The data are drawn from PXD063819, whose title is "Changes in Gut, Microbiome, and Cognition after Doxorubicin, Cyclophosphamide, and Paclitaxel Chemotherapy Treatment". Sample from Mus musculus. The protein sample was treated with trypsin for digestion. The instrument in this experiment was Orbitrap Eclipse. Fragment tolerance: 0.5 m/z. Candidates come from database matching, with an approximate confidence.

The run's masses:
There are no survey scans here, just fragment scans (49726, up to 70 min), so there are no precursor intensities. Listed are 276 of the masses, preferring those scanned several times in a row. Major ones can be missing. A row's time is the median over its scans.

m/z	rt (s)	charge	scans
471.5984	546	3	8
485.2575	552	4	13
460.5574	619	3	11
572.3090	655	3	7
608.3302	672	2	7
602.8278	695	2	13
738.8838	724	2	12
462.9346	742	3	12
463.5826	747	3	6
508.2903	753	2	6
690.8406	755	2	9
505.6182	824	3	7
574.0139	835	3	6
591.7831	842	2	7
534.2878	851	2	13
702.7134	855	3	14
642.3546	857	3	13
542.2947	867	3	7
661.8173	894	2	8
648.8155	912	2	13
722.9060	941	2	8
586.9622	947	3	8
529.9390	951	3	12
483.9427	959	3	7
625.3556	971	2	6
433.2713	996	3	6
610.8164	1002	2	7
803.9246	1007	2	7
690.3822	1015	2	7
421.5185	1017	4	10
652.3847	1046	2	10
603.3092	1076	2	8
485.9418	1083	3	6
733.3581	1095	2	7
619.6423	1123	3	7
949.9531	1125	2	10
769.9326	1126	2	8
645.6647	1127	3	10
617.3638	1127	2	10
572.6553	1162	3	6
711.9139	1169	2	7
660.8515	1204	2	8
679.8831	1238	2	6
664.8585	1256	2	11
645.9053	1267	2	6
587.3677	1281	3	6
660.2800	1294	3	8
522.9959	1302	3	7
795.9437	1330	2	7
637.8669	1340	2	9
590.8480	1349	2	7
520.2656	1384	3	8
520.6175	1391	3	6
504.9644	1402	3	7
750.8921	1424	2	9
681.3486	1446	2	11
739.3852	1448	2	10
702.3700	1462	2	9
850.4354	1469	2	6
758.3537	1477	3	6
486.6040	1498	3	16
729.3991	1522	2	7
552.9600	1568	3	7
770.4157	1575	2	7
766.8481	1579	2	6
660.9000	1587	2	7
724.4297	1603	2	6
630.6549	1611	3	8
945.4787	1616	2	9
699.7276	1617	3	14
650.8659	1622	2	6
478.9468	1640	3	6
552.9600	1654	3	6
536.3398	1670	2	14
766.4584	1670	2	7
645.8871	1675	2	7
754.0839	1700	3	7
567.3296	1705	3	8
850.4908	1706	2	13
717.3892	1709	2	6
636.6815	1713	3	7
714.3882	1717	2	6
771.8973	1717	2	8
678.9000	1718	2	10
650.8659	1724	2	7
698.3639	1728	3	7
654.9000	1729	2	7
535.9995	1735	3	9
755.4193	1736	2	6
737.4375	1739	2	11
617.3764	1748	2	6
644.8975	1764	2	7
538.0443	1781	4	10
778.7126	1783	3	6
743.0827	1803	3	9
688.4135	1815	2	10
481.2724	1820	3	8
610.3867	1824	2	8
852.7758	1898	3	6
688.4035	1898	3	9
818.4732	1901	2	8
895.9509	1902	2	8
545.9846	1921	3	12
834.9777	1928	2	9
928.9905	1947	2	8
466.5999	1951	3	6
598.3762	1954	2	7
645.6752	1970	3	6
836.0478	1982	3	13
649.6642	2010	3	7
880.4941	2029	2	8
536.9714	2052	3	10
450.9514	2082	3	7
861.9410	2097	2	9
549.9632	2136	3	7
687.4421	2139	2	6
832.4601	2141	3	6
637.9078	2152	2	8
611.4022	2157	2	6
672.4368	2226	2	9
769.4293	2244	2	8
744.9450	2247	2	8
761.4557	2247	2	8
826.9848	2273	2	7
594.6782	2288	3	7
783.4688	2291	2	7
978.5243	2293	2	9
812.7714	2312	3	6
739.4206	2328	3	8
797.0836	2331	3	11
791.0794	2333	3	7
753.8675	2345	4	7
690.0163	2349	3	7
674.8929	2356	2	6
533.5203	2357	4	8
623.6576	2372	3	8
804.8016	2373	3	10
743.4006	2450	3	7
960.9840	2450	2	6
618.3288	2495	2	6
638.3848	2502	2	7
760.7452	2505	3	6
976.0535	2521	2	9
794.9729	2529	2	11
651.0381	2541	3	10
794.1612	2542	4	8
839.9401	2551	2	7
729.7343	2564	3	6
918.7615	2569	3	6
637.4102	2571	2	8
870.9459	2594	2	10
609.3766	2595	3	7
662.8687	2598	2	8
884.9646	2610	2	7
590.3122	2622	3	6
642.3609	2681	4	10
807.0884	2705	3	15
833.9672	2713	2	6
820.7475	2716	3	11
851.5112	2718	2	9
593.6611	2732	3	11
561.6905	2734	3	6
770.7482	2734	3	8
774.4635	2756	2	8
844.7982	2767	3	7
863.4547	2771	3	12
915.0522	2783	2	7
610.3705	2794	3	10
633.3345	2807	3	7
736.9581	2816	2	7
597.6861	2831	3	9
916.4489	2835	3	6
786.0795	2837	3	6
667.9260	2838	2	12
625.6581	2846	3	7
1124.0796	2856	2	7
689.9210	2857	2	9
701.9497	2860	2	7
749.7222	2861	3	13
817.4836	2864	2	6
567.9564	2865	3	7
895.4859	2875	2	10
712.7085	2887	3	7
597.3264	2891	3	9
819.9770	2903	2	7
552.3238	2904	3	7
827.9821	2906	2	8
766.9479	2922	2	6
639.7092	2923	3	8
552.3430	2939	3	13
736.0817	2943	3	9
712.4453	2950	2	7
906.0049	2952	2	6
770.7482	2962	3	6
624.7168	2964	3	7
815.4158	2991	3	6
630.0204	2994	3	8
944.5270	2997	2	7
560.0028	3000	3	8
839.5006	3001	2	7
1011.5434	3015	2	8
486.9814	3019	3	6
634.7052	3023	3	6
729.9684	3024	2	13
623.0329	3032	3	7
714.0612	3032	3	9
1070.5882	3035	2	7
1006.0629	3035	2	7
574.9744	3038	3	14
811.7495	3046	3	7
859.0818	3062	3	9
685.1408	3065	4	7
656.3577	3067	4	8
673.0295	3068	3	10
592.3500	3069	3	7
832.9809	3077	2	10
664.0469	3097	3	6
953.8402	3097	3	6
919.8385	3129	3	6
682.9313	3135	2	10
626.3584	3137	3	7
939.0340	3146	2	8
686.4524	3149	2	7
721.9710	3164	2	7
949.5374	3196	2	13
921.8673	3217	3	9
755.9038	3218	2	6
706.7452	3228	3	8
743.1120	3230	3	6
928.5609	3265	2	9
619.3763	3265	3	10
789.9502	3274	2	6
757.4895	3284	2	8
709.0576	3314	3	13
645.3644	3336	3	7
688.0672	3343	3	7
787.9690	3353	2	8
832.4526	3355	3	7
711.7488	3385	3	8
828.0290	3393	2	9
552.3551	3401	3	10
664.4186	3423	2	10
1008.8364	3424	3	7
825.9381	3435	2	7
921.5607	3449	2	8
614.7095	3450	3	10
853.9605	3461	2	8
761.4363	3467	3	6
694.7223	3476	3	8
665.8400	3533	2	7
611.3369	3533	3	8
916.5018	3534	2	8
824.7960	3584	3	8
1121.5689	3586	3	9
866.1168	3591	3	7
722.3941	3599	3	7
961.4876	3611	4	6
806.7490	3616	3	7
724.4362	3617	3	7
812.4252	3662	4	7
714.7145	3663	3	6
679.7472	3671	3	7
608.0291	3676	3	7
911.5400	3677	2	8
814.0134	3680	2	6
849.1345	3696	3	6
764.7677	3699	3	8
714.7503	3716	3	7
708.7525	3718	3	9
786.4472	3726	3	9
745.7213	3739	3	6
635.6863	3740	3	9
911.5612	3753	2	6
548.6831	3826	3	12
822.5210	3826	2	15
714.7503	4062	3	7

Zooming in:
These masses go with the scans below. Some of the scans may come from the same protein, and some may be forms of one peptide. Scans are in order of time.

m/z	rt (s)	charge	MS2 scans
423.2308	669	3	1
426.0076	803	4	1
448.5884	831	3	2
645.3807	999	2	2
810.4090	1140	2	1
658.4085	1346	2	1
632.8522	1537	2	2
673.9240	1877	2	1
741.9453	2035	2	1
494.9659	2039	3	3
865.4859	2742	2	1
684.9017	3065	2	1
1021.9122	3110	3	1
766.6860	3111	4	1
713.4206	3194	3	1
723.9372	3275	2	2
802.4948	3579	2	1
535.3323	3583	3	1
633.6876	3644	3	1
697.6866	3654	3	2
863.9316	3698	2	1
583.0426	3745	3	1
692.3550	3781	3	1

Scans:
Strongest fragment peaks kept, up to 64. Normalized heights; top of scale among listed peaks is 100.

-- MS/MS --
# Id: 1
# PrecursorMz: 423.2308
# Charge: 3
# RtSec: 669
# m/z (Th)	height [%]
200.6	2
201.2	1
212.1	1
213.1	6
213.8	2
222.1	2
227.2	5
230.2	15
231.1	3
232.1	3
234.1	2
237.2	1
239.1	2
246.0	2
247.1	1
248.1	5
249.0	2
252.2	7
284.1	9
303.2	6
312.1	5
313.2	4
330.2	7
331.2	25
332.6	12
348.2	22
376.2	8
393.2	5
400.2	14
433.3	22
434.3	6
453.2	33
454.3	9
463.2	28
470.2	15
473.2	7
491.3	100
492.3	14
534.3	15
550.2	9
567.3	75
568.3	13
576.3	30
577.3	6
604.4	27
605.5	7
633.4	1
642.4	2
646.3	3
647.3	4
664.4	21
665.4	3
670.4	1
Fragment assignments: 284.1 -> y_5++, 303.2 -> a_1, 312.1 -> y_2, 331.2 -> b_1, 332.6 -> y_6++, 453.2 -> y_4-NH3, 454.3 -> y_4-NH3 M+1, 463.2 -> a_2, 470.2 -> y_4, 473.2 -> b_2-H2O, 491.3 -> b_2, 492.3 -> b_2 M+1, 567.3 -> y_5, 568.3 -> y_5 M+1, 576.3 -> a_3, 604.4 -> b_3, 605.5 -> b_3 M+1, 664.4 -> y_6, 665.4 -> y_6 M+1
Call: [TMT6plex]-TC[Carbamidomethyl]LPPGTHR (99%)
Source protein: Probable aminopeptidase NPEPL1 (Npepl1, Q6NSR8)

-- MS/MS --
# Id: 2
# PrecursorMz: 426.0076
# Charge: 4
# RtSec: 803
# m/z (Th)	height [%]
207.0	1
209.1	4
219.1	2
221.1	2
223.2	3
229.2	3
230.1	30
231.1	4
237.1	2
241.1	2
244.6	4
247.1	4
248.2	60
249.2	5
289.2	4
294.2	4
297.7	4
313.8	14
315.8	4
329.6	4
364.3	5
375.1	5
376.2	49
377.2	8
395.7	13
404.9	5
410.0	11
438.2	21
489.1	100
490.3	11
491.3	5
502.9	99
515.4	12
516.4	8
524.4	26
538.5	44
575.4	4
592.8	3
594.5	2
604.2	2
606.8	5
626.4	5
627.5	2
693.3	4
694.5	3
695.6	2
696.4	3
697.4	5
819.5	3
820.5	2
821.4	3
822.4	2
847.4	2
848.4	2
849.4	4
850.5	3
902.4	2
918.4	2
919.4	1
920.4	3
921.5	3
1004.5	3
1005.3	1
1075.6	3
Fragment assignments: 313.8 -> y_3++, 376.2 -> y_1, 377.2 -> y_1 M+1, 410.0 -> b_3++, 438.2 -> b_4++, 489.1 -> y_2, 502.9 -> b_5++, 538.5 -> b_6++, 606.8 -> b_7++, 626.4 -> y_3, 627.5 -> y_3 M+1, 697.4 -> y_4, 1004.5 -> b_5, 1005.3 -> b_5 M+1, 1075.6 -> b_6
Call: [TMT6plex]-K[TMT6plex]AC[Carbamidomethyl]GEAHLK[TMT6plex] (99%)
Source protein: Deoxyribose-phosphate aldolase (Dera, Q91YP3)

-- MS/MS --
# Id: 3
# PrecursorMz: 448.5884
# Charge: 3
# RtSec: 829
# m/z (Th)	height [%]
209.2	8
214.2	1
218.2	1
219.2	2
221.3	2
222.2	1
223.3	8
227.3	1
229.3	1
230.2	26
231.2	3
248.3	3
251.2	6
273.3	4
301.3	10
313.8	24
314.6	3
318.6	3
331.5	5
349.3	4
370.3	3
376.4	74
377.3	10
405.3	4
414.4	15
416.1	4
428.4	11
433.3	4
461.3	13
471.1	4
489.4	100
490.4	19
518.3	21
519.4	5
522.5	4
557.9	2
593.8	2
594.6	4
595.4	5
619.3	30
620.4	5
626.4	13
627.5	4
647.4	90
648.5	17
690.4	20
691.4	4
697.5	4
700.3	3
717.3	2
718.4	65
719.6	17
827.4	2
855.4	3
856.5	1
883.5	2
Against scan 2, the neutral mass is about 357.26 Da lighter. Recurring here: that scan's y_1, y_2, y_3, y_3++ and y_4. Shifted by that mass, divided by the ion's charge: that scan's b_5 to 647.4 (b_4 here), b_6 to 718.4 (b_5 here), b_7++ to 428.4 (b_6++ here).
Fragment assignments: 273.3 -> a_1, 301.3 -> b_1, 313.8 -> y_3++, 349.3 -> y_4++, 376.4 -> y_1, 377.3 -> y_1 M+1, 428.4 -> b_6++, 461.3 -> b_2, 489.4 -> y_2, 490.4 -> y_2 M+1, 518.3 -> b_3, 519.4 -> b_3 M+1, 522.5 -> y_7++, 626.4 -> y_3, 627.5 -> y_3 M+1, 647.4 -> b_4, 648.5 -> b_4 M+1, 690.4 -> a_5, 697.5 -> y_4, 718.4 -> b_5, 719.6 -> b_5 M+1, 855.4 -> b_6, 856.5 -> b_6 M+1, 883.5 -> y_6
Call: [TMT6plex]-AC[Carbamidomethyl]GEAHLK[TMT6plex] (99%)
Source protein: Deoxyribose-phosphate aldolase (Dera, Q91YP3)

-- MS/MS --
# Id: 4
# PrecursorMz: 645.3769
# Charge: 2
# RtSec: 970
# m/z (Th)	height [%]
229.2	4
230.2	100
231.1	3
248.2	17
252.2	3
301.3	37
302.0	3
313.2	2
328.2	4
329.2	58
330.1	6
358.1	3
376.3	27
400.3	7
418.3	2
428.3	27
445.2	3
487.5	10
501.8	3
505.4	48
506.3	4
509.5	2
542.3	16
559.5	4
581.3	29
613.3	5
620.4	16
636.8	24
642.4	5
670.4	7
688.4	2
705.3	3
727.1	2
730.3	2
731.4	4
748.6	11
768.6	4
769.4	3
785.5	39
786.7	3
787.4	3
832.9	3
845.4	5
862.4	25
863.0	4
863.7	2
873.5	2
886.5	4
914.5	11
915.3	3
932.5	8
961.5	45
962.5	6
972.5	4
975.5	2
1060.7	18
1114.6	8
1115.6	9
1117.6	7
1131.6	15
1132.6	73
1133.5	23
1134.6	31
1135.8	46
Fragment assignments: 301.3 -> a_1, 329.2 -> b_1, 376.3 -> y_1, 400.3 -> a_2, 428.3 -> b_2, 505.4 -> y_2, 506.3 -> y_2 M+1, 542.3 -> b_3, 620.4 -> y_3, 670.4 -> b_4, 731.4 -> y_4-NH3, 748.6 -> y_4, 785.5 -> b_5, 786.7 -> b_5 M+1, 845.4 -> y_5-NH3, 862.4 -> y_5, 914.5 -> b_6, 915.3 -> b_6 M+1, 961.5 -> y_6, 962.5 -> y_6 M+1
Call: [TMT6plex]-VVNQDEK[TMT6plex] (99%)
Source protein: Solute carrier organic anion transporter family member 2A1 (Slco2a1, Q9EPT5)

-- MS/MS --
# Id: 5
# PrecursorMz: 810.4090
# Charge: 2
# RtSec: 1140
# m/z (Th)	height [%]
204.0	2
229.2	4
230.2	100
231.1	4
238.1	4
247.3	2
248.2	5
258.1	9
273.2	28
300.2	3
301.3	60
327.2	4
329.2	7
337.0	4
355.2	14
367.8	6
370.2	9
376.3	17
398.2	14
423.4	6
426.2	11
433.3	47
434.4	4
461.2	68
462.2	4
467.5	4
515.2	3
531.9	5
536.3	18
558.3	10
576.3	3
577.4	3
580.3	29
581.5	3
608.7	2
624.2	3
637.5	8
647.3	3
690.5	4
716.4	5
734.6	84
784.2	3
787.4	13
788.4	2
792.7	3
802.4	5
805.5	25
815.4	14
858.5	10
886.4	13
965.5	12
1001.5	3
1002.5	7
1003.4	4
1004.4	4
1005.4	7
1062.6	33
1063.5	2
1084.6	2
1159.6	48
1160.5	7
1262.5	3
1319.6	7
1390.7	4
Fragment assignments: 273.2 -> a_1, 301.3 -> b_1, 376.3 -> y_1, 433.3 -> a_2, 461.2 -> b_2, 462.2 -> b_2 M+1, 531.9 -> y_7++, 536.3 -> y_2, 558.3 -> b_3, 580.3 -> y_8++, 637.5 -> y_3 or b_4-H2O, 716.4 -> y_4-H2O, 734.6 -> y_4, 787.4 -> a_5 or y_5-H2O, 805.5 -> y_5, 815.4 -> b_5, 858.5 -> a_6, 886.4 -> b_6, 965.5 -> y_6, 1062.6 -> y_7, 1063.5 -> y_7 M+1, 1084.6 -> b_8, 1159.6 -> y_8, 1160.5 -> y_8 M+1, 1319.6 -> y_9
Call: [TMT6plex]-AC[Carbamidomethyl]PPC[Carbamidomethyl]APTC[Carbamidomethyl]K[TMT6plex] (99%)
Source protein: Receptor tyrosine-protein kinase erbB-2 (Erbb2, P70424)

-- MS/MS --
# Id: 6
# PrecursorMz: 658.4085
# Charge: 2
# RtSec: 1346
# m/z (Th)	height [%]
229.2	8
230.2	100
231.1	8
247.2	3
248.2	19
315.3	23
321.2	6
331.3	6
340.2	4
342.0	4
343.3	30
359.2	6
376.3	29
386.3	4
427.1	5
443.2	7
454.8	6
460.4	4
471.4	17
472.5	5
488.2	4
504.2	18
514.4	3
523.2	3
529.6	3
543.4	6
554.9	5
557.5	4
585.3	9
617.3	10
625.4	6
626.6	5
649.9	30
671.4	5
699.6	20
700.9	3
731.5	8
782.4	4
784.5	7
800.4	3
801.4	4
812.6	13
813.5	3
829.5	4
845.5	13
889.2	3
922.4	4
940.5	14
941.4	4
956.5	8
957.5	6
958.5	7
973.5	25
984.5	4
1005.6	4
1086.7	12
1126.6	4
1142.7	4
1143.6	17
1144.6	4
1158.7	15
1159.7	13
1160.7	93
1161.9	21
Fragment assignments: 315.3 -> a_1, 343.3 -> b_1, 359.2 -> y_1-NH3, 376.3 -> y_1, 443.2 -> a_2, 471.4 -> b_2, 472.5 -> b_2 M+1, 504.2 -> y_2, 557.5 -> a_3, 585.3 -> b_3, 617.3 -> y_3, 649.9 -> prec-H2O++, 699.6 -> b_4, 731.5 -> y_4, 812.6 -> b_5, 813.5 -> b_5 M+1, 845.5 -> y_5, 940.5 -> b_6, 941.4 -> b_6 M+1, 956.5 -> y_6-NH3, 957.5 -> y_6-NH3 M+1, 973.5 -> y_6
Call: [TMT6plex]-IQNNLQK[TMT6plex] (99%)
Source protein: GRAM domain-containing protein 2B (Gramd2b, Q6PEM6)

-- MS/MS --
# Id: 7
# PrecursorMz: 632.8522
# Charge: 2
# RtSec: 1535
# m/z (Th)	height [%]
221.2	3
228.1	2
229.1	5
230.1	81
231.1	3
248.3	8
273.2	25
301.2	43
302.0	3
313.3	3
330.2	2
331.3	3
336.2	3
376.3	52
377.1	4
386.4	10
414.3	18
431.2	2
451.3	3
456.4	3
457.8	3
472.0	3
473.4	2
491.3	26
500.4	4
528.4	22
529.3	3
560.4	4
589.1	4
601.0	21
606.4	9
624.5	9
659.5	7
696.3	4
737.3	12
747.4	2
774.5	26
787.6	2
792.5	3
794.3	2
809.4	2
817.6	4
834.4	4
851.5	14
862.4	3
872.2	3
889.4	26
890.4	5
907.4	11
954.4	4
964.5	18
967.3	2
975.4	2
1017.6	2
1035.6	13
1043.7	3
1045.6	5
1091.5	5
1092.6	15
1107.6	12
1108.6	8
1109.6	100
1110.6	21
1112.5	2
Fragment assignments: 273.2 -> a_1, 301.2 -> b_1, 376.3 -> y_1, 377.1 -> y_1 M+1, 386.4 -> a_2, 414.3 -> b_2, 473.4 -> y_2-H2O, 491.3 -> y_2, 500.4 -> a_3, 528.4 -> b_3, 529.3 -> b_3 M+1, 606.4 -> y_3, 659.5 -> b_4, 737.3 -> y_4, 774.5 -> b_5, 834.4 -> y_5-NH3, 851.5 -> y_5, 889.4 -> b_6, 890.4 -> b_6 M+1, 964.5 -> y_6
Call: [TMT6plex]-ALNMDDK[TMT6plex] (99%)
Source protein: Deoxyribose-phosphate aldolase (Dera, Q91YP3)

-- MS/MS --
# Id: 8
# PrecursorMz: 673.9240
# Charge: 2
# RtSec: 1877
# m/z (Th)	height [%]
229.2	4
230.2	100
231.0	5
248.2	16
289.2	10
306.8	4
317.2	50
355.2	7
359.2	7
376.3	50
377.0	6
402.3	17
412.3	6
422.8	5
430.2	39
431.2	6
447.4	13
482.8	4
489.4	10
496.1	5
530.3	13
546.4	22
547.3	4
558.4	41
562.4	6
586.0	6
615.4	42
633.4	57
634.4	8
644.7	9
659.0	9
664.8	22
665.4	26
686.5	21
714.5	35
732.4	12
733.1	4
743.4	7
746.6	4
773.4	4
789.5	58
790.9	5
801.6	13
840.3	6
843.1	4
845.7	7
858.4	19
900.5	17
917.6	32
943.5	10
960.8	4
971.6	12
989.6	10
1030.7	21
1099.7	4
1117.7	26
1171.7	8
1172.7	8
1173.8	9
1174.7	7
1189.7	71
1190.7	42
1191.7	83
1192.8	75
Fragment assignments: 289.2 -> a_1, 317.2 -> b_1, 359.2 -> y_1-NH3, 376.3 -> y_1, 402.3 -> a_2, 412.3 -> b_2-H2O, 430.2 -> b_2, 431.2 -> b_2 M+1, 489.4 -> y_2, 530.3 -> a_3, 546.4 -> y_3, 547.3 -> y_3 M+1, 558.4 -> b_3, 615.4 -> b_4, 633.4 -> y_4, 634.4 -> y_4 M+1, 664.8 -> prec-H2O++, 714.5 -> b_5, 732.4 -> y_5, 773.4 -> a_6, 789.5 -> y_6, 801.6 -> b_6, 858.4 -> b_7, 900.5 -> y_7-NH3, 917.6 -> y_7, 971.6 -> b_8, 1030.7 -> y_8
Call: [TMT6plex]-SLQGVSGLK[TMT6plex] (99%)
Source protein: Serine palmitoyltransferase 1 (Sptlc1, O35704)

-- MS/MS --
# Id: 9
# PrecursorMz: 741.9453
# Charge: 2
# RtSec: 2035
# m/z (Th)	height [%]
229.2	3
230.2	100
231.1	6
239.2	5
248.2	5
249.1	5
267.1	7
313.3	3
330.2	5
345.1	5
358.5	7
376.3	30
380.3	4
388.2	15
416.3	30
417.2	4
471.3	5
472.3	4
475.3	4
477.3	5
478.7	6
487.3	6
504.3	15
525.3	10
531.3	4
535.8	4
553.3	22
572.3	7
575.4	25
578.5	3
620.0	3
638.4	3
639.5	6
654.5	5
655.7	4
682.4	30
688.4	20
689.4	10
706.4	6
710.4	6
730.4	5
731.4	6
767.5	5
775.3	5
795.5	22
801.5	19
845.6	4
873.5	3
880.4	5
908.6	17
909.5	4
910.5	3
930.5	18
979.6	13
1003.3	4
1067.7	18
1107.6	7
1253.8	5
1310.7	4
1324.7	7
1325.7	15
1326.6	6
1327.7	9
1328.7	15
Fragment assignments: 376.3 -> y_1, 388.2 -> a_1, 416.3 -> b_1, 417.2 -> b_1 M+1, 487.3 -> y_2-NH3, 504.3 -> y_2, 525.3 -> a_2, 553.3 -> b_2, 575.4 -> y_3, 654.5 -> a_3, 682.4 -> b_3, 688.4 -> y_4, 689.4 -> y_4 M+1, 767.5 -> a_4, 795.5 -> b_4, 801.5 -> y_5, 908.6 -> b_5, 909.5 -> b_5 M+1, 930.5 -> y_6, 979.6 -> b_6, 1067.7 -> y_7, 1107.6 -> b_7
Call: [TMT6plex]-WHELLAQK[TMT6plex] (99%)
Source protein: Acid ceramidase (Asah1, Q9WV54)

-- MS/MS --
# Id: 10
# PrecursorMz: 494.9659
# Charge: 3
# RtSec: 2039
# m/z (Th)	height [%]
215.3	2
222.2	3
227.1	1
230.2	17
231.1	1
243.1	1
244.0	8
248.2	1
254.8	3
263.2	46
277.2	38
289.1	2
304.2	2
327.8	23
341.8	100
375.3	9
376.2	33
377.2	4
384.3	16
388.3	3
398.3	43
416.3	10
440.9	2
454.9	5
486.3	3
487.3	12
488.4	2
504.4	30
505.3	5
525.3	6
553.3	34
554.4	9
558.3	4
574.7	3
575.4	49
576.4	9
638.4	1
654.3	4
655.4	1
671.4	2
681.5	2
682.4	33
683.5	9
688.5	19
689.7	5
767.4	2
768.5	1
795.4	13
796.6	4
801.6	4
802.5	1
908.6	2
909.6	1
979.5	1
The same neutral mass as scan 9, at another charge and at about the same time. Shared peaks include scan 9's b_3, b_4, b_5, y_1, y_2, y_3, y_4 and y_5.
Fragment assignments: 277.2 -> b_2++, 341.8 -> b_3++, 376.2 -> y_1, 377.2 -> y_1 M+1, 388.3 -> a_1, 398.3 -> b_4++, 416.3 -> b_1, 454.9 -> b_5++, 486.3 -> y_2-H2O, 487.3 -> y_2-NH3, 488.4 -> y_2-NH3 M+1, 504.4 -> y_2, 505.3 -> y_2 M+1, 553.3 -> b_2, 558.3 -> y_3-NH3, 575.4 -> y_3, 576.4 -> y_3 M+1, 654.3 -> a_3, 682.4 -> b_3, 683.5 -> b_3 M+1, 688.5 -> y_4, 689.7 -> y_4 M+1, 795.4 -> b_4, 796.6 -> b_4 M+1, 801.6 -> y_5, 802.5 -> y_5 M+1, 908.6 -> b_5, 909.6 -> b_5 M+1
Call: [TMT6plex]-WHELLAQK[TMT6plex] (99%)
Source protein: Acid ceramidase (Asah1, Q9WV54)

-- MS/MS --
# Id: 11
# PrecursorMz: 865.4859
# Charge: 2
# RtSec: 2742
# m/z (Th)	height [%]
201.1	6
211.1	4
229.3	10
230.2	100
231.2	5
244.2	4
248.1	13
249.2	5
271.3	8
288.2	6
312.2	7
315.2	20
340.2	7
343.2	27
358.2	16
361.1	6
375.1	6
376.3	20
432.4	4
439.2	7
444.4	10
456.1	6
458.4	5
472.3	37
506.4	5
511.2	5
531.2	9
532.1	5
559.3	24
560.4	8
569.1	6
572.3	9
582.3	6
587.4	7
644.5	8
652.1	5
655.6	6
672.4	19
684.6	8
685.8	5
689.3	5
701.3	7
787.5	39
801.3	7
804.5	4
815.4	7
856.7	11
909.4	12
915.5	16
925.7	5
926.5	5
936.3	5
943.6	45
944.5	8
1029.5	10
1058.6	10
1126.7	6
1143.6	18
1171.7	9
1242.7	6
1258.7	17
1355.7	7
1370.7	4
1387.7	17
Fragment assignments: 288.2 -> y_2, 315.2 -> a_1, 343.2 -> b_1, 358.2 -> y_3-NH3, 375.1 -> y_3, 444.4 -> a_2, 472.3 -> b_2, 531.2 -> a_3, 559.3 -> b_3, 560.4 -> b_3 M+1, 587.4 -> y_5, 644.5 -> a_4, 672.4 -> b_4, 701.3 -> y_6, 787.5 -> b_5, 815.4 -> y_7, 856.7 -> prec-H2O++, 915.5 -> b_6, 926.5 -> y_8-NH3, 943.6 -> y_8, 944.5 -> y_8 M+1, 1029.5 -> b_7, 1058.6 -> y_9, 1126.7 -> b_8-NH3, 1143.6 -> b_8, 1171.7 -> y_10, 1242.7 -> b_9, 1258.7 -> y_11, 1355.7 -> b_10, 1370.7 -> y_12-NH3, 1387.7 -> y_12
Call: [TMT6plex]-LESLDQNNVLSIR (99%)
Source protein: Olfactomedin-4 (Olfm4, Q3UZZ4)

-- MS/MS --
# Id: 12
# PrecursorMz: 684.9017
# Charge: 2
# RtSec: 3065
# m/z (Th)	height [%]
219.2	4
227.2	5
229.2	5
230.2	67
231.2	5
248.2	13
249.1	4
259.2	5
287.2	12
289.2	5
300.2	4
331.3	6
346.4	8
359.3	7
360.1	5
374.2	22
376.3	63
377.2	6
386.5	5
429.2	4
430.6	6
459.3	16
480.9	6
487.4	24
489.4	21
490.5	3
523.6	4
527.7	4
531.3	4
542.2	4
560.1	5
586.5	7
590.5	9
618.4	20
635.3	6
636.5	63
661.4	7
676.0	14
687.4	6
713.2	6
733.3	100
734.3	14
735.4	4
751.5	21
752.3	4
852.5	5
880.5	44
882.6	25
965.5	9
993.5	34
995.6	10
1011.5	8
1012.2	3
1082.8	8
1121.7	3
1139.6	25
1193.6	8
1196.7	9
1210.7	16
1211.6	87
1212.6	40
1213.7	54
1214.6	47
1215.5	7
Fragment assignments: 259.2 -> a_1, 287.2 -> b_1, 346.4 -> a_2, 359.3 -> y_1-NH3, 374.2 -> b_2, 376.3 -> y_1, 377.2 -> y_1 M+1, 459.3 -> a_3, 487.4 -> b_3, 489.4 -> y_2, 490.5 -> y_2 M+1, 618.4 -> b_4, 636.5 -> y_3, 676.0 -> prec-H2O++, 733.3 -> b_5, 734.3 -> b_5 M+1, 751.5 -> y_4, 752.3 -> y_4 M+1, 852.5 -> a_6, 880.5 -> b_6, 882.6 -> y_5, 965.5 -> a_7, 993.5 -> b_7, 995.6 -> y_6, 1082.8 -> y_7
Call: [TMT6plex]-GSLMDFIK[TMT6plex] (99%)
Source protein: Solute carrier organic anion transporter family member 2A1 (Slco2a1, Q9EPT5)

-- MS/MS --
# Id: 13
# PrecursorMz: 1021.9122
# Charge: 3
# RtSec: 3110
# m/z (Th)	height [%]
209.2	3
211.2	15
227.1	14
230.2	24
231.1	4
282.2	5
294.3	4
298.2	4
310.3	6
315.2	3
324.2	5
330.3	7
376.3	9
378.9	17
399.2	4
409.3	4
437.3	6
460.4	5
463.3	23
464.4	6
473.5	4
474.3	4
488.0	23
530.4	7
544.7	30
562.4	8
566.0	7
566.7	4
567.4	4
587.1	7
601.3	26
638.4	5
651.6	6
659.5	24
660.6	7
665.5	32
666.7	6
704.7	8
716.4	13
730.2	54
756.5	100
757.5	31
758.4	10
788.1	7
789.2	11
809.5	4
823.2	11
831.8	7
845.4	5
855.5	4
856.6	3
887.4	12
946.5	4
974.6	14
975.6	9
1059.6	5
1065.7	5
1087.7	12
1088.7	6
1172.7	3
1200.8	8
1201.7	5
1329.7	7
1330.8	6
Fragment assignments: 330.3 -> y_4++, 376.3 -> y_1, 378.9 -> y_5++, 463.3 -> y_2, 464.4 -> y_2 M+1, 488.0 -> b_4++, 544.7 -> b_5++, 562.4 -> y_3, 601.3 -> b_6++, 659.5 -> y_4, 660.6 -> y_4 M+1, 665.5 -> b_7++, 730.2 -> b_8++, 756.5 -> y_5, 757.5 -> y_5 M+1, 823.2 -> b_9++, 855.5 -> y_6, 887.4 -> b_10++, 974.6 -> b_4, 975.6 -> b_4 M+1, 1059.6 -> a_5, 1065.7 -> y_8, 1087.7 -> b_5, 1088.7 -> b_5 M+1, 1200.8 -> b_6, 1201.7 -> b_6 M+1, 1329.7 -> b_7, 1330.8 -> b_7 M+1
Call: [TMT6plex]-EK[TMT6plex]EELIEEWQPEPLVPPVSK[TMT6plex] (99%)
Source protein: Serine palmitoyltransferase 1 (Sptlc1, O35704)

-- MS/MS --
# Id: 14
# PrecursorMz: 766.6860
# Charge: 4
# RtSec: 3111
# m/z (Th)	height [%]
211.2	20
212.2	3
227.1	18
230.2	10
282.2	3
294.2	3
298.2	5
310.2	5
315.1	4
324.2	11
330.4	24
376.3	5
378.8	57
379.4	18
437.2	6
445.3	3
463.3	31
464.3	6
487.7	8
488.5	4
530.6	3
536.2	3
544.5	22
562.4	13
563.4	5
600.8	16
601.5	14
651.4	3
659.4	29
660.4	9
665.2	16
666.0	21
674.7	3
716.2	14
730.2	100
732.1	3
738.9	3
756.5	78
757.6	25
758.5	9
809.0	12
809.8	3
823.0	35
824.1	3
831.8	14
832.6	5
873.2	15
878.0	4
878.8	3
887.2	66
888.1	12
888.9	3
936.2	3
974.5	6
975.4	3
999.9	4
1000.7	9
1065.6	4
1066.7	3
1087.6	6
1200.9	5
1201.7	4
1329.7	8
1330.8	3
The same neutral mass as scan 13, at another charge and at about the same time. The peaks in common include scan 13's y_1, y_2, y_3, y_4, y_4++, y_5, y_5++ and y_8.
Fragment assignments: 330.4 -> y_4++, 376.3 -> y_1, 378.8 -> y_5++, 445.3 -> y_2-H2O, 463.3 -> y_2, 464.3 -> y_2 M+1, 487.7 -> b_4++, 544.5 -> b_5++, 562.4 -> y_3, 563.4 -> y_3 M+1, 600.8 -> b_6++, 659.4 -> y_4, 660.4 -> y_4 M+1, 730.2 -> b_8++, 756.5 -> y_5, 757.6 -> y_5 M+1, 823.0 -> b_9++, 878.0 -> b_10-H2O++, 887.2 -> b_10++, 974.5 -> b_4, 975.4 -> b_4 M+1, 1065.6 -> y_8, 1066.7 -> y_8 M+1, 1087.6 -> b_5, 1200.9 -> b_6, 1201.7 -> b_6 M+1, 1329.7 -> b_7, 1330.8 -> b_7 M+1
Call: [TMT6plex]-EK[TMT6plex]EELIEEWQPEPLVPPVSK[TMT6plex] (99%)
Source protein: Serine palmitoyltransferase 1 (Sptlc1, O35704)

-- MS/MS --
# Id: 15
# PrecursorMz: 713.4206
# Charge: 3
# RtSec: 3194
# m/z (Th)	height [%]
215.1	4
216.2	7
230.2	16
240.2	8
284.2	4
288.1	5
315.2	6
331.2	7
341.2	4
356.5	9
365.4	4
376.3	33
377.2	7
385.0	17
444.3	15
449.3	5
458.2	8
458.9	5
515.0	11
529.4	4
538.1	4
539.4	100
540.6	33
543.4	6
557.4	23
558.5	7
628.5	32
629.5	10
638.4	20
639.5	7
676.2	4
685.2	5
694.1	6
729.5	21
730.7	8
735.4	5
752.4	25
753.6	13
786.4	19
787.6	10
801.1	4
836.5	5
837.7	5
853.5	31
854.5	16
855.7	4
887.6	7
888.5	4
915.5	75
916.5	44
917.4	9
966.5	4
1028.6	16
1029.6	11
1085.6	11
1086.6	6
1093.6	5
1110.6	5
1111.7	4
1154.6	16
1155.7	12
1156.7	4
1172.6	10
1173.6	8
Fragment assignments: 331.2 -> b_1, 376.3 -> y_1, 377.2 -> y_1 M+1, 444.3 -> b_2, 515.0 -> b_8++, 529.4 -> a_3, 539.4 -> y_2, 540.6 -> y_2 M+1, 543.4 -> b_9++, 557.4 -> b_3, 558.5 -> b_3 M+1, 628.5 -> b_4, 629.5 -> b_4 M+1, 638.4 -> y_3, 639.5 -> y_3 M+1, 694.1 -> b_12++, 729.5 -> b_5, 735.4 -> y_4-NH3, 752.4 -> y_4, 753.6 -> y_4 M+1, 786.4 -> b_6, 836.5 -> y_5-NH3, 853.5 -> y_5, 854.5 -> y_5 M+1, 887.6 -> a_7, 915.5 -> b_7, 916.5 -> b_7 M+1, 966.5 -> y_6, 1028.6 -> b_8, 1029.6 -> b_8 M+1, 1085.6 -> b_9, 1086.6 -> b_9 M+1, 1093.6 -> y_8-NH3, 1110.6 -> y_8, 1154.6 -> b_10-H2O, 1155.7 -> b_10-H2O M+1, 1172.6 -> b_10, 1173.6 -> b_10 M+1
Call: [TMT6plex]-TILATGELGSLTNVYK[TMT6plex] (99%)
Source protein: Deoxyribose-phosphate aldolase (Dera, Q91YP3)

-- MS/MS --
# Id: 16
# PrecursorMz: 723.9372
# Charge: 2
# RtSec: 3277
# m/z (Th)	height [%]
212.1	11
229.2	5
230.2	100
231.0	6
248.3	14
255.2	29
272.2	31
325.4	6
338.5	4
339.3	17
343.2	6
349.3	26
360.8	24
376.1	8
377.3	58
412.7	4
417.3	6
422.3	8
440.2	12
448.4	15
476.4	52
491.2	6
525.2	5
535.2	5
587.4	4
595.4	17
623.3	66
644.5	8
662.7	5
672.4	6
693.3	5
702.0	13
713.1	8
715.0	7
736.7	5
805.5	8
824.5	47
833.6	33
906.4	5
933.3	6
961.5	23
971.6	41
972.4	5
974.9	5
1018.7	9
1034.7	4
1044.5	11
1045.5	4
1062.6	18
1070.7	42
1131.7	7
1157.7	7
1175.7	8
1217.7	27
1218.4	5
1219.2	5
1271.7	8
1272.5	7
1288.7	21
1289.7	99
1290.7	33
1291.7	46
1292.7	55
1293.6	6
Fragment assignments: 255.2 -> y_2-NH3, 272.2 -> y_2, 349.3 -> a_1, 377.3 -> b_1, 412.7 -> y_7++, 448.4 -> a_2, 476.4 -> b_2, 595.4 -> a_3, 623.3 -> b_3, 715.0 -> prec-H2O++, 805.5 -> a_5, 824.5 -> y_7, 833.6 -> b_5, 961.5 -> b_6, 971.6 -> y_8, 1034.7 -> a_7, 1044.5 -> b_7-H2O, 1062.6 -> b_7, 1070.7 -> y_9, 1157.7 -> b_8-H2O, 1175.7 -> b_8
Call: [TMT6plex]-FVFPLQTIPR (99%)
Source protein: Solute carrier organic anion transporter family member 2A1 (Slco2a1, Q9EPT5)

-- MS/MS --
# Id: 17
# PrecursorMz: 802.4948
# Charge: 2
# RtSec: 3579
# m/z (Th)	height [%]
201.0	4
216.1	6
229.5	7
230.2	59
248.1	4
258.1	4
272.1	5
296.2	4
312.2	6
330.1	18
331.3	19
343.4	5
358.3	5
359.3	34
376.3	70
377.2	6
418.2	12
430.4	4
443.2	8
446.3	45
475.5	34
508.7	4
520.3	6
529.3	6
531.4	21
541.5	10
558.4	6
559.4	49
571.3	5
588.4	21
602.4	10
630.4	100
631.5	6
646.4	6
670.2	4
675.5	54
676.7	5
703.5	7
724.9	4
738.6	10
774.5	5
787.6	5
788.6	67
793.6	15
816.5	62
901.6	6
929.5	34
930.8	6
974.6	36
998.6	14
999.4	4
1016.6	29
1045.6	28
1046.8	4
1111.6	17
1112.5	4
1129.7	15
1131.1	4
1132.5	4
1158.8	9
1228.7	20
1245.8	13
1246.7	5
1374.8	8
Fragment assignments: 331.3 -> a_1, 358.3 -> y_1-H2O, 359.3 -> b_1, 376.3 -> y_1, 377.2 -> y_1 M+1, 418.2 -> a_2, 446.3 -> b_2, 475.5 -> y_2, 531.4 -> a_3, 541.5 -> b_3-H2O, 559.4 -> b_3, 588.4 -> y_3, 602.4 -> a_4, 630.4 -> b_4, 631.5 -> b_4 M+1, 675.5 -> y_4, 676.7 -> y_4 M+1, 788.6 -> y_5, 793.6 -> prec-H2O++, 816.5 -> b_5, 901.6 -> a_6, 929.5 -> b_6, 974.6 -> y_6, 998.6 -> b_7-H2O, 1016.6 -> b_7, 1045.6 -> y_7, 1046.8 -> y_7 M+1, 1111.6 -> b_8-H2O, 1112.5 -> b_8-H2O M+1, 1129.7 -> b_8, 1158.8 -> y_8, 1228.7 -> b_9, 1245.8 -> y_9, 1246.7 -> y_9 M+1
Call: [TMT6plex]-ESLAWLSLVK[TMT6plex] (99%)
Source protein: Deoxyribose-phosphate aldolase (Dera, Q91YP3)

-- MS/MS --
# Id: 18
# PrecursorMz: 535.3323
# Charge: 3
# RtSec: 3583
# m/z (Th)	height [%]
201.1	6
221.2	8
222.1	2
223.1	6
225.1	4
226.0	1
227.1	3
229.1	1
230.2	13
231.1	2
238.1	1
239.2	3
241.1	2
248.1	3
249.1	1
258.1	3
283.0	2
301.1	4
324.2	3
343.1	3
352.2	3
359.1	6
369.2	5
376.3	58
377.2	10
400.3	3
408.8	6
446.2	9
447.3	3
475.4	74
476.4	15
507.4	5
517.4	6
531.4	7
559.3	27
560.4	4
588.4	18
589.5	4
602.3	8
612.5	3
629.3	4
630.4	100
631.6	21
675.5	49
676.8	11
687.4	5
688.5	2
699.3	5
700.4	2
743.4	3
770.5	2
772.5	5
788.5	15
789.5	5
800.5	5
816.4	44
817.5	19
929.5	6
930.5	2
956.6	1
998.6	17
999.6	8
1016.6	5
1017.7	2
Same neutral mass as scan 17, at another charge and at about the same time. Recurring here: that scan's b_5, b_6, b_7, y_1, y_2, y_3, y_4 and y_5.
Fragment assignments: 359.1 -> b_1, 376.3 -> y_1, 377.2 -> y_1 M+1, 408.8 -> b_5++, 446.2 -> b_2, 447.3 -> b_2 M+1, 475.4 -> y_2, 476.4 -> y_2 M+1, 531.4 -> a_3, 559.3 -> b_3, 560.4 -> b_3 M+1, 588.4 -> y_3, 589.5 -> y_3 M+1, 602.3 -> a_4, 630.4 -> b_4, 675.5 -> y_4, 788.5 -> y_5, 789.5 -> y_5 M+1, 816.4 -> b_5, 817.5 -> b_5 M+1, 929.5 -> b_6, 930.5 -> b_6 M+1, 998.6 -> b_7-H2O, 999.6 -> b_7-H2O M+1, 1016.6 -> b_7, 1017.7 -> b_7 M+1
Call: [TMT6plex]-ESLAWLSLVK[TMT6plex] (99%)
Source protein: Deoxyribose-phosphate aldolase (Dera, Q91YP3)

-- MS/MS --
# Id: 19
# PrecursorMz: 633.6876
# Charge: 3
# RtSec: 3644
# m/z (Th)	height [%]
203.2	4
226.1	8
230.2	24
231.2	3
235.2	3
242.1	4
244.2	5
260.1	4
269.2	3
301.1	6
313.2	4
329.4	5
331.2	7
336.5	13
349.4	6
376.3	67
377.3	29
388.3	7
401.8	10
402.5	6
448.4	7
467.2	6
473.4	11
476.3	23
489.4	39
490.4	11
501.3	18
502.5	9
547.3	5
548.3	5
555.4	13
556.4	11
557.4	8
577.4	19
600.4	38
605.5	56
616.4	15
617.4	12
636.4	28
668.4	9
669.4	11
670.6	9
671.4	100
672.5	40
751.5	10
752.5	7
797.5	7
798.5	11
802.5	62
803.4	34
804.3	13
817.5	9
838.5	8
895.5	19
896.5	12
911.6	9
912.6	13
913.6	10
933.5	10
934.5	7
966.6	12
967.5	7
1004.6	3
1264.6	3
Fragment assignments: 301.1 -> b_1, 376.3 -> y_1, 388.3 -> b_2, 401.8 -> b_6++, 448.4 -> y_6++, 467.2 -> b_7++, 473.4 -> a_3, 489.4 -> y_2, 490.4 -> y_2 M+1, 501.3 -> b_3, 600.4 -> b_4, 636.4 -> y_3, 671.4 -> b_5, 672.5 -> b_5 M+1, 751.5 -> y_4, 802.5 -> b_6, 803.4 -> b_6 M+1, 838.5 -> y_5, 895.5 -> y_6, 896.5 -> y_6 M+1, 933.5 -> b_7, 966.6 -> y_7, 967.5 -> y_7 M+1, 1004.6 -> b_8
Call: [TMT6plex]-ASLVAMMAGSDFIK[TMT6plex] (99%)
Source protein: Deoxyribose-phosphate aldolase (Dera, Q91YP3)

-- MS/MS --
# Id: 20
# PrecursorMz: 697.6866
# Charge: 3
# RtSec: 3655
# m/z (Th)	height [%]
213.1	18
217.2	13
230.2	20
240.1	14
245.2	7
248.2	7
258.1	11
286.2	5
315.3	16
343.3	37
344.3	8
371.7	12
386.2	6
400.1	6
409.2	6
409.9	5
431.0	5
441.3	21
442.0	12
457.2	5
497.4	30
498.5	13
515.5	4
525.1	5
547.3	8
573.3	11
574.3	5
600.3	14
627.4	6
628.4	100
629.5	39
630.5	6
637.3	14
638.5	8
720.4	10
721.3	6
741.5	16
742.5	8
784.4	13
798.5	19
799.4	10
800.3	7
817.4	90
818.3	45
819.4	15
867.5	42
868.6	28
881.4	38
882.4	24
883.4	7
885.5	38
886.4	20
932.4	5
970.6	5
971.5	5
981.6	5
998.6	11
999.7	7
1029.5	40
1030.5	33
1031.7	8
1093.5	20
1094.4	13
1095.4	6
Fragment assignments: 315.3 -> a_1, 343.3 -> b_1, 441.3 -> y_7++, 497.4 -> b_3, 498.5 -> b_3 M+1, 547.3 -> y_9++, 600.3 -> a_4, 628.4 -> b_4, 629.5 -> b_4 M+1, 637.3 -> y_5, 741.5 -> b_5, 742.5 -> b_5 M+1, 784.4 -> y_6, 798.5 -> b_6, 799.4 -> b_6 M+1, 817.4 -> y_15-H2O++, 867.5 -> b_7-H2O, 868.6 -> b_7-H2O M+1, 881.4 -> y_7, 882.4 -> y_7 M+1, 885.5 -> b_7 or b_15++, 998.6 -> b_8, 999.7 -> b_8 M+1, 1093.5 -> y_9, 1094.4 -> y_9 M+1
Call: [TMT6plex]-LPGMIGSLPDPFGEEM[Oxidation]R (99%)
Source protein: Acid ceramidase (Asah1, Q9WV54)

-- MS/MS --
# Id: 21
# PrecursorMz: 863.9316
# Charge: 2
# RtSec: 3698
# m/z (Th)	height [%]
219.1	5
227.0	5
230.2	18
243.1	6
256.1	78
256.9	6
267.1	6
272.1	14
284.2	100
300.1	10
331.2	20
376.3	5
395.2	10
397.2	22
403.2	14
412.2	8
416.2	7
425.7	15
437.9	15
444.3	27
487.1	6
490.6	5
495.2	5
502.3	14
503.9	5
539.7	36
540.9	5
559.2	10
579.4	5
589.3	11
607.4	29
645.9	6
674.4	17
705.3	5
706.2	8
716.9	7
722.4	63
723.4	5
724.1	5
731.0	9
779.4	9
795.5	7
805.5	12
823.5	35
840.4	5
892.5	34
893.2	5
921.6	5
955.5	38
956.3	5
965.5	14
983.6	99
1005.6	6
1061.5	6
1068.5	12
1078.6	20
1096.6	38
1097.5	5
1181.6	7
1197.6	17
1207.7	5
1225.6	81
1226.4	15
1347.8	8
Fragment assignments: 219.1 -> y_2, 331.2 -> b_1, 444.3 -> b_2, 502.3 -> y_4, 579.4 -> a_3, 589.3 -> b_3-H2O, 607.4 -> b_3, 722.4 -> b_4, 723.4 -> b_4 M+1, 795.5 -> a_5, 805.5 -> b_5-H2O, 823.5 -> b_5, 965.5 -> b_6-H2O, 983.6 -> b_6, 1005.6 -> y_8, 1078.6 -> b_7-H2O, 1096.6 -> b_7, 1097.5 -> b_7 M+1, 1197.6 -> a_8, 1207.7 -> b_8-H2O, 1225.6 -> b_8
Call: [TMT6plex]-TLYDTC[Carbamidomethyl]IEPWLS (99%)
Source protein: Lysosomal thioesterase PPT2 (Ppt2, O35448)

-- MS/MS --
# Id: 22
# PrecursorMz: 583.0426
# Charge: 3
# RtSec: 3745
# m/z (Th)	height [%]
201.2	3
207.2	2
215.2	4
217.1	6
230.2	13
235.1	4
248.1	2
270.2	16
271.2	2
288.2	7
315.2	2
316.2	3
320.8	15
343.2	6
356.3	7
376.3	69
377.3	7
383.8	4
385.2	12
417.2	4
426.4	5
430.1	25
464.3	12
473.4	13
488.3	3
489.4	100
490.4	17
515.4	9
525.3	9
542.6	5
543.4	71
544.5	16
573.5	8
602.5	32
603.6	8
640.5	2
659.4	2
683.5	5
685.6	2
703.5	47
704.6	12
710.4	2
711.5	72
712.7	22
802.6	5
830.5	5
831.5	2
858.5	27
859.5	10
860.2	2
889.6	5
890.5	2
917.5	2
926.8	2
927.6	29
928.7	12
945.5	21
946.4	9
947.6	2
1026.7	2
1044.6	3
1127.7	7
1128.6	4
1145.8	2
Fragment assignments: 315.2 -> a_1, 320.8 -> b_4++, 343.2 -> b_1, 376.3 -> y_1, 377.3 -> y_1 M+1, 430.1 -> b_6++, 464.3 -> b_7-H2O++, 473.4 -> b_7++, 489.4 -> y_2, 490.4 -> y_2 M+1, 515.4 -> a_3, 525.3 -> b_3-H2O, 543.4 -> b_3, 544.5 -> b_3 M+1, 573.5 -> b_9++, 602.5 -> y_3, 603.6 -> y_3 M+1, 640.5 -> b_4, 683.5 -> a_5, 703.5 -> y_4, 704.6 -> y_4 M+1, 711.5 -> b_5, 712.7 -> b_5 M+1, 802.6 -> y_5, 858.5 -> b_6, 859.5 -> b_6 M+1, 889.6 -> y_6, 890.5 -> y_6 M+1, 927.6 -> b_7-H2O, 928.7 -> b_7-H2O M+1, 945.5 -> b_7, 946.4 -> b_7 M+1, 1026.7 -> b_8-H2O, 1044.6 -> b_8, 1127.7 -> b_9-H2O, 1128.6 -> b_9-H2O M+1, 1145.8 -> b_9
Call: [TMT6plex]-ISIPAFSVTLIK[TMT6plex] (99%)
Source protein: GRAM domain-containing protein 2B (Gramd2b, Q6PEM6)

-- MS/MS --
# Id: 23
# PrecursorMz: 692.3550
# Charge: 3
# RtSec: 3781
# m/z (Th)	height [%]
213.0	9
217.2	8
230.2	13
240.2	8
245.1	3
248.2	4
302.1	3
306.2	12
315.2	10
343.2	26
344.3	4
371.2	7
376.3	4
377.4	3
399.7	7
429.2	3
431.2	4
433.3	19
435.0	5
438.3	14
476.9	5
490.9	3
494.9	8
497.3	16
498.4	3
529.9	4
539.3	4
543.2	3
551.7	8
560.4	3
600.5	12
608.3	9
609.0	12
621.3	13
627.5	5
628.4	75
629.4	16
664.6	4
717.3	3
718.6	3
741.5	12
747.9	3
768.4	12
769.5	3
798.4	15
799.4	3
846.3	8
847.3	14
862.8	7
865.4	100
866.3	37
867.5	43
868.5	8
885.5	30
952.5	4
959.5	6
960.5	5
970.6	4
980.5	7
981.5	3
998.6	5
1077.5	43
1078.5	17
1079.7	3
Against scan 20, this peptide measures about 15.99 Da lighter. Recurring here: scan 20's b_1, b_3, b_4, b_5, b_6 and b_8. Shifted by that mass, divided by the ion's charge: that scan's y_5 to 621.3, y_6 to 768.4, y_7 to 865.4, y_7++ to 433.3, y_9 to 1077.5.
Fragment assignments: 306.2 -> y_2, 343.2 -> b_1, 433.3 -> y_7++, 497.3 -> b_3, 498.4 -> b_3 M+1, 600.5 -> a_4, 621.3 -> y_5, 628.4 -> b_4, 629.4 -> b_4 M+1, 741.5 -> b_5, 768.4 -> y_6, 769.5 -> y_6 M+1, 798.4 -> b_6, 799.4 -> b_6 M+1, 847.3 -> y_7-H2O, 865.4 -> y_7, 866.3 -> y_7 M+1, 885.5 -> b_7, 998.6 -> b_8, 1077.5 -> y_9, 1078.5 -> y_9 M+1
Call: [TMT6plex]-LPGMIGSLPDPFGEEMR (99%)
Source protein: Acid ceramidase (Asah1, Q9WV54)

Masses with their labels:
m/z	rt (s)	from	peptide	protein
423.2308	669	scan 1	[TMT6plex]-TC[Carbamidomethyl]LPPGTHR	Npepl1
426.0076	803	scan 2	[TMT6plex]-K[TMT6plex]AC[Carbamidomethyl]GEAHLK[TMT6plex]	Dera
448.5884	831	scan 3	[TMT6plex]-AC[Carbamidomethyl]GEAHLK[TMT6plex]	Dera
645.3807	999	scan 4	[TMT6plex]-VVNQDEK[TMT6plex]	Slco2a1
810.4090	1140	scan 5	[TMT6plex]-AC[Carbamidomethyl]PPC[Carbamidomethyl]APTC[Carbamidomethyl]K[TMT6plex]	Erbb2
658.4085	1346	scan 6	[TMT6plex]-IQNNLQK[TMT6plex]	Gramd2b
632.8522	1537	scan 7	[TMT6plex]-ALNMDDK[TMT6plex]	Dera
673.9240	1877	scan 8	[TMT6plex]-SLQGVSGLK[TMT6plex]	Sptlc1
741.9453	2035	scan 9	[TMT6plex]-WHELLAQK[TMT6plex]	Asah1
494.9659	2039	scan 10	[TMT6plex]-WHELLAQK[TMT6plex]	Asah1
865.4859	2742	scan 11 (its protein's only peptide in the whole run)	[TMT6plex]-LESLDQNNVLSIR	Olfm4 (rests on one peptide)
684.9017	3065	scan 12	[TMT6plex]-GSLMDFIK[TMT6plex]	Slco2a1
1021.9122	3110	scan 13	[TMT6plex]-EK[TMT6plex]EELIEEWQPEPLVPPVSK[TMT6plex]	Sptlc1
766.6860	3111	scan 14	[TMT6plex]-EK[TMT6plex]EELIEEWQPEPLVPPVSK[TMT6plex]	Sptlc1
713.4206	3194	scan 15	[TMT6plex]-TILATGELGSLTNVYK[TMT6plex]	Dera
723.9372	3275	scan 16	[TMT6plex]-FVFPLQTIPR	Slco2a1
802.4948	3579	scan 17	[TMT6plex]-ESLAWLSLVK[TMT6plex]	Dera
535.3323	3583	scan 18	[TMT6plex]-ESLAWLSLVK[TMT6plex]	Dera
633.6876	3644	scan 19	[TMT6plex]-ASLVAMMAGSDFIK[TMT6plex]	Dera
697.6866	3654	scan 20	[TMT6plex]-LPGMIGSLPDPFGEEM[Oxidation]R	Asah1
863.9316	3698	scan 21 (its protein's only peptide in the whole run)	[TMT6plex]-TLYDTC[Carbamidomethyl]IEPWLS	Ppt2 (rests on one peptide)
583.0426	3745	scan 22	[TMT6plex]-ISIPAFSVTLIK[TMT6plex]	Gramd2b
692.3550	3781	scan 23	[TMT6plex]-LPGMIGSLPDPFGEEMR	Asah1

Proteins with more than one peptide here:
- Scans 2, 3, 7, 15, 17, 18 and 19: 6 peptides of Deoxyribose-phosphate aldolase (Dera, Q91YP3). These scans cover residues 86-92, 180-218 and 264-273 of its 318 residues.
- Scans 4, 12 and 16: 3 peptides of Solute carrier organic anion transporter family member 2A1 (Slco2a1, Q9EPT5). These scans cover residues 305-312, 389-398 and 542-548 of its 643 residues.
- Scans 6 and 22: 2 peptides of GRAM domain-containing protein 2B (Gramd2b, Q6PEM6). These scans cover residues 176-187 and 433-439 of its 445 residues.
- Scans 8, 13 and 14: 2 peptides of Serine palmitoyltransferase 1 (Sptlc1, O35704). These scans cover residues 56-75 and 376-384 of its 473 residues.
- Scans 9, 10, 20 and 23: 2 peptides of Acid ceramidase (Asah1, Q9WV54). These scans cover residues 61-68 and 100-116 of its 394 residues.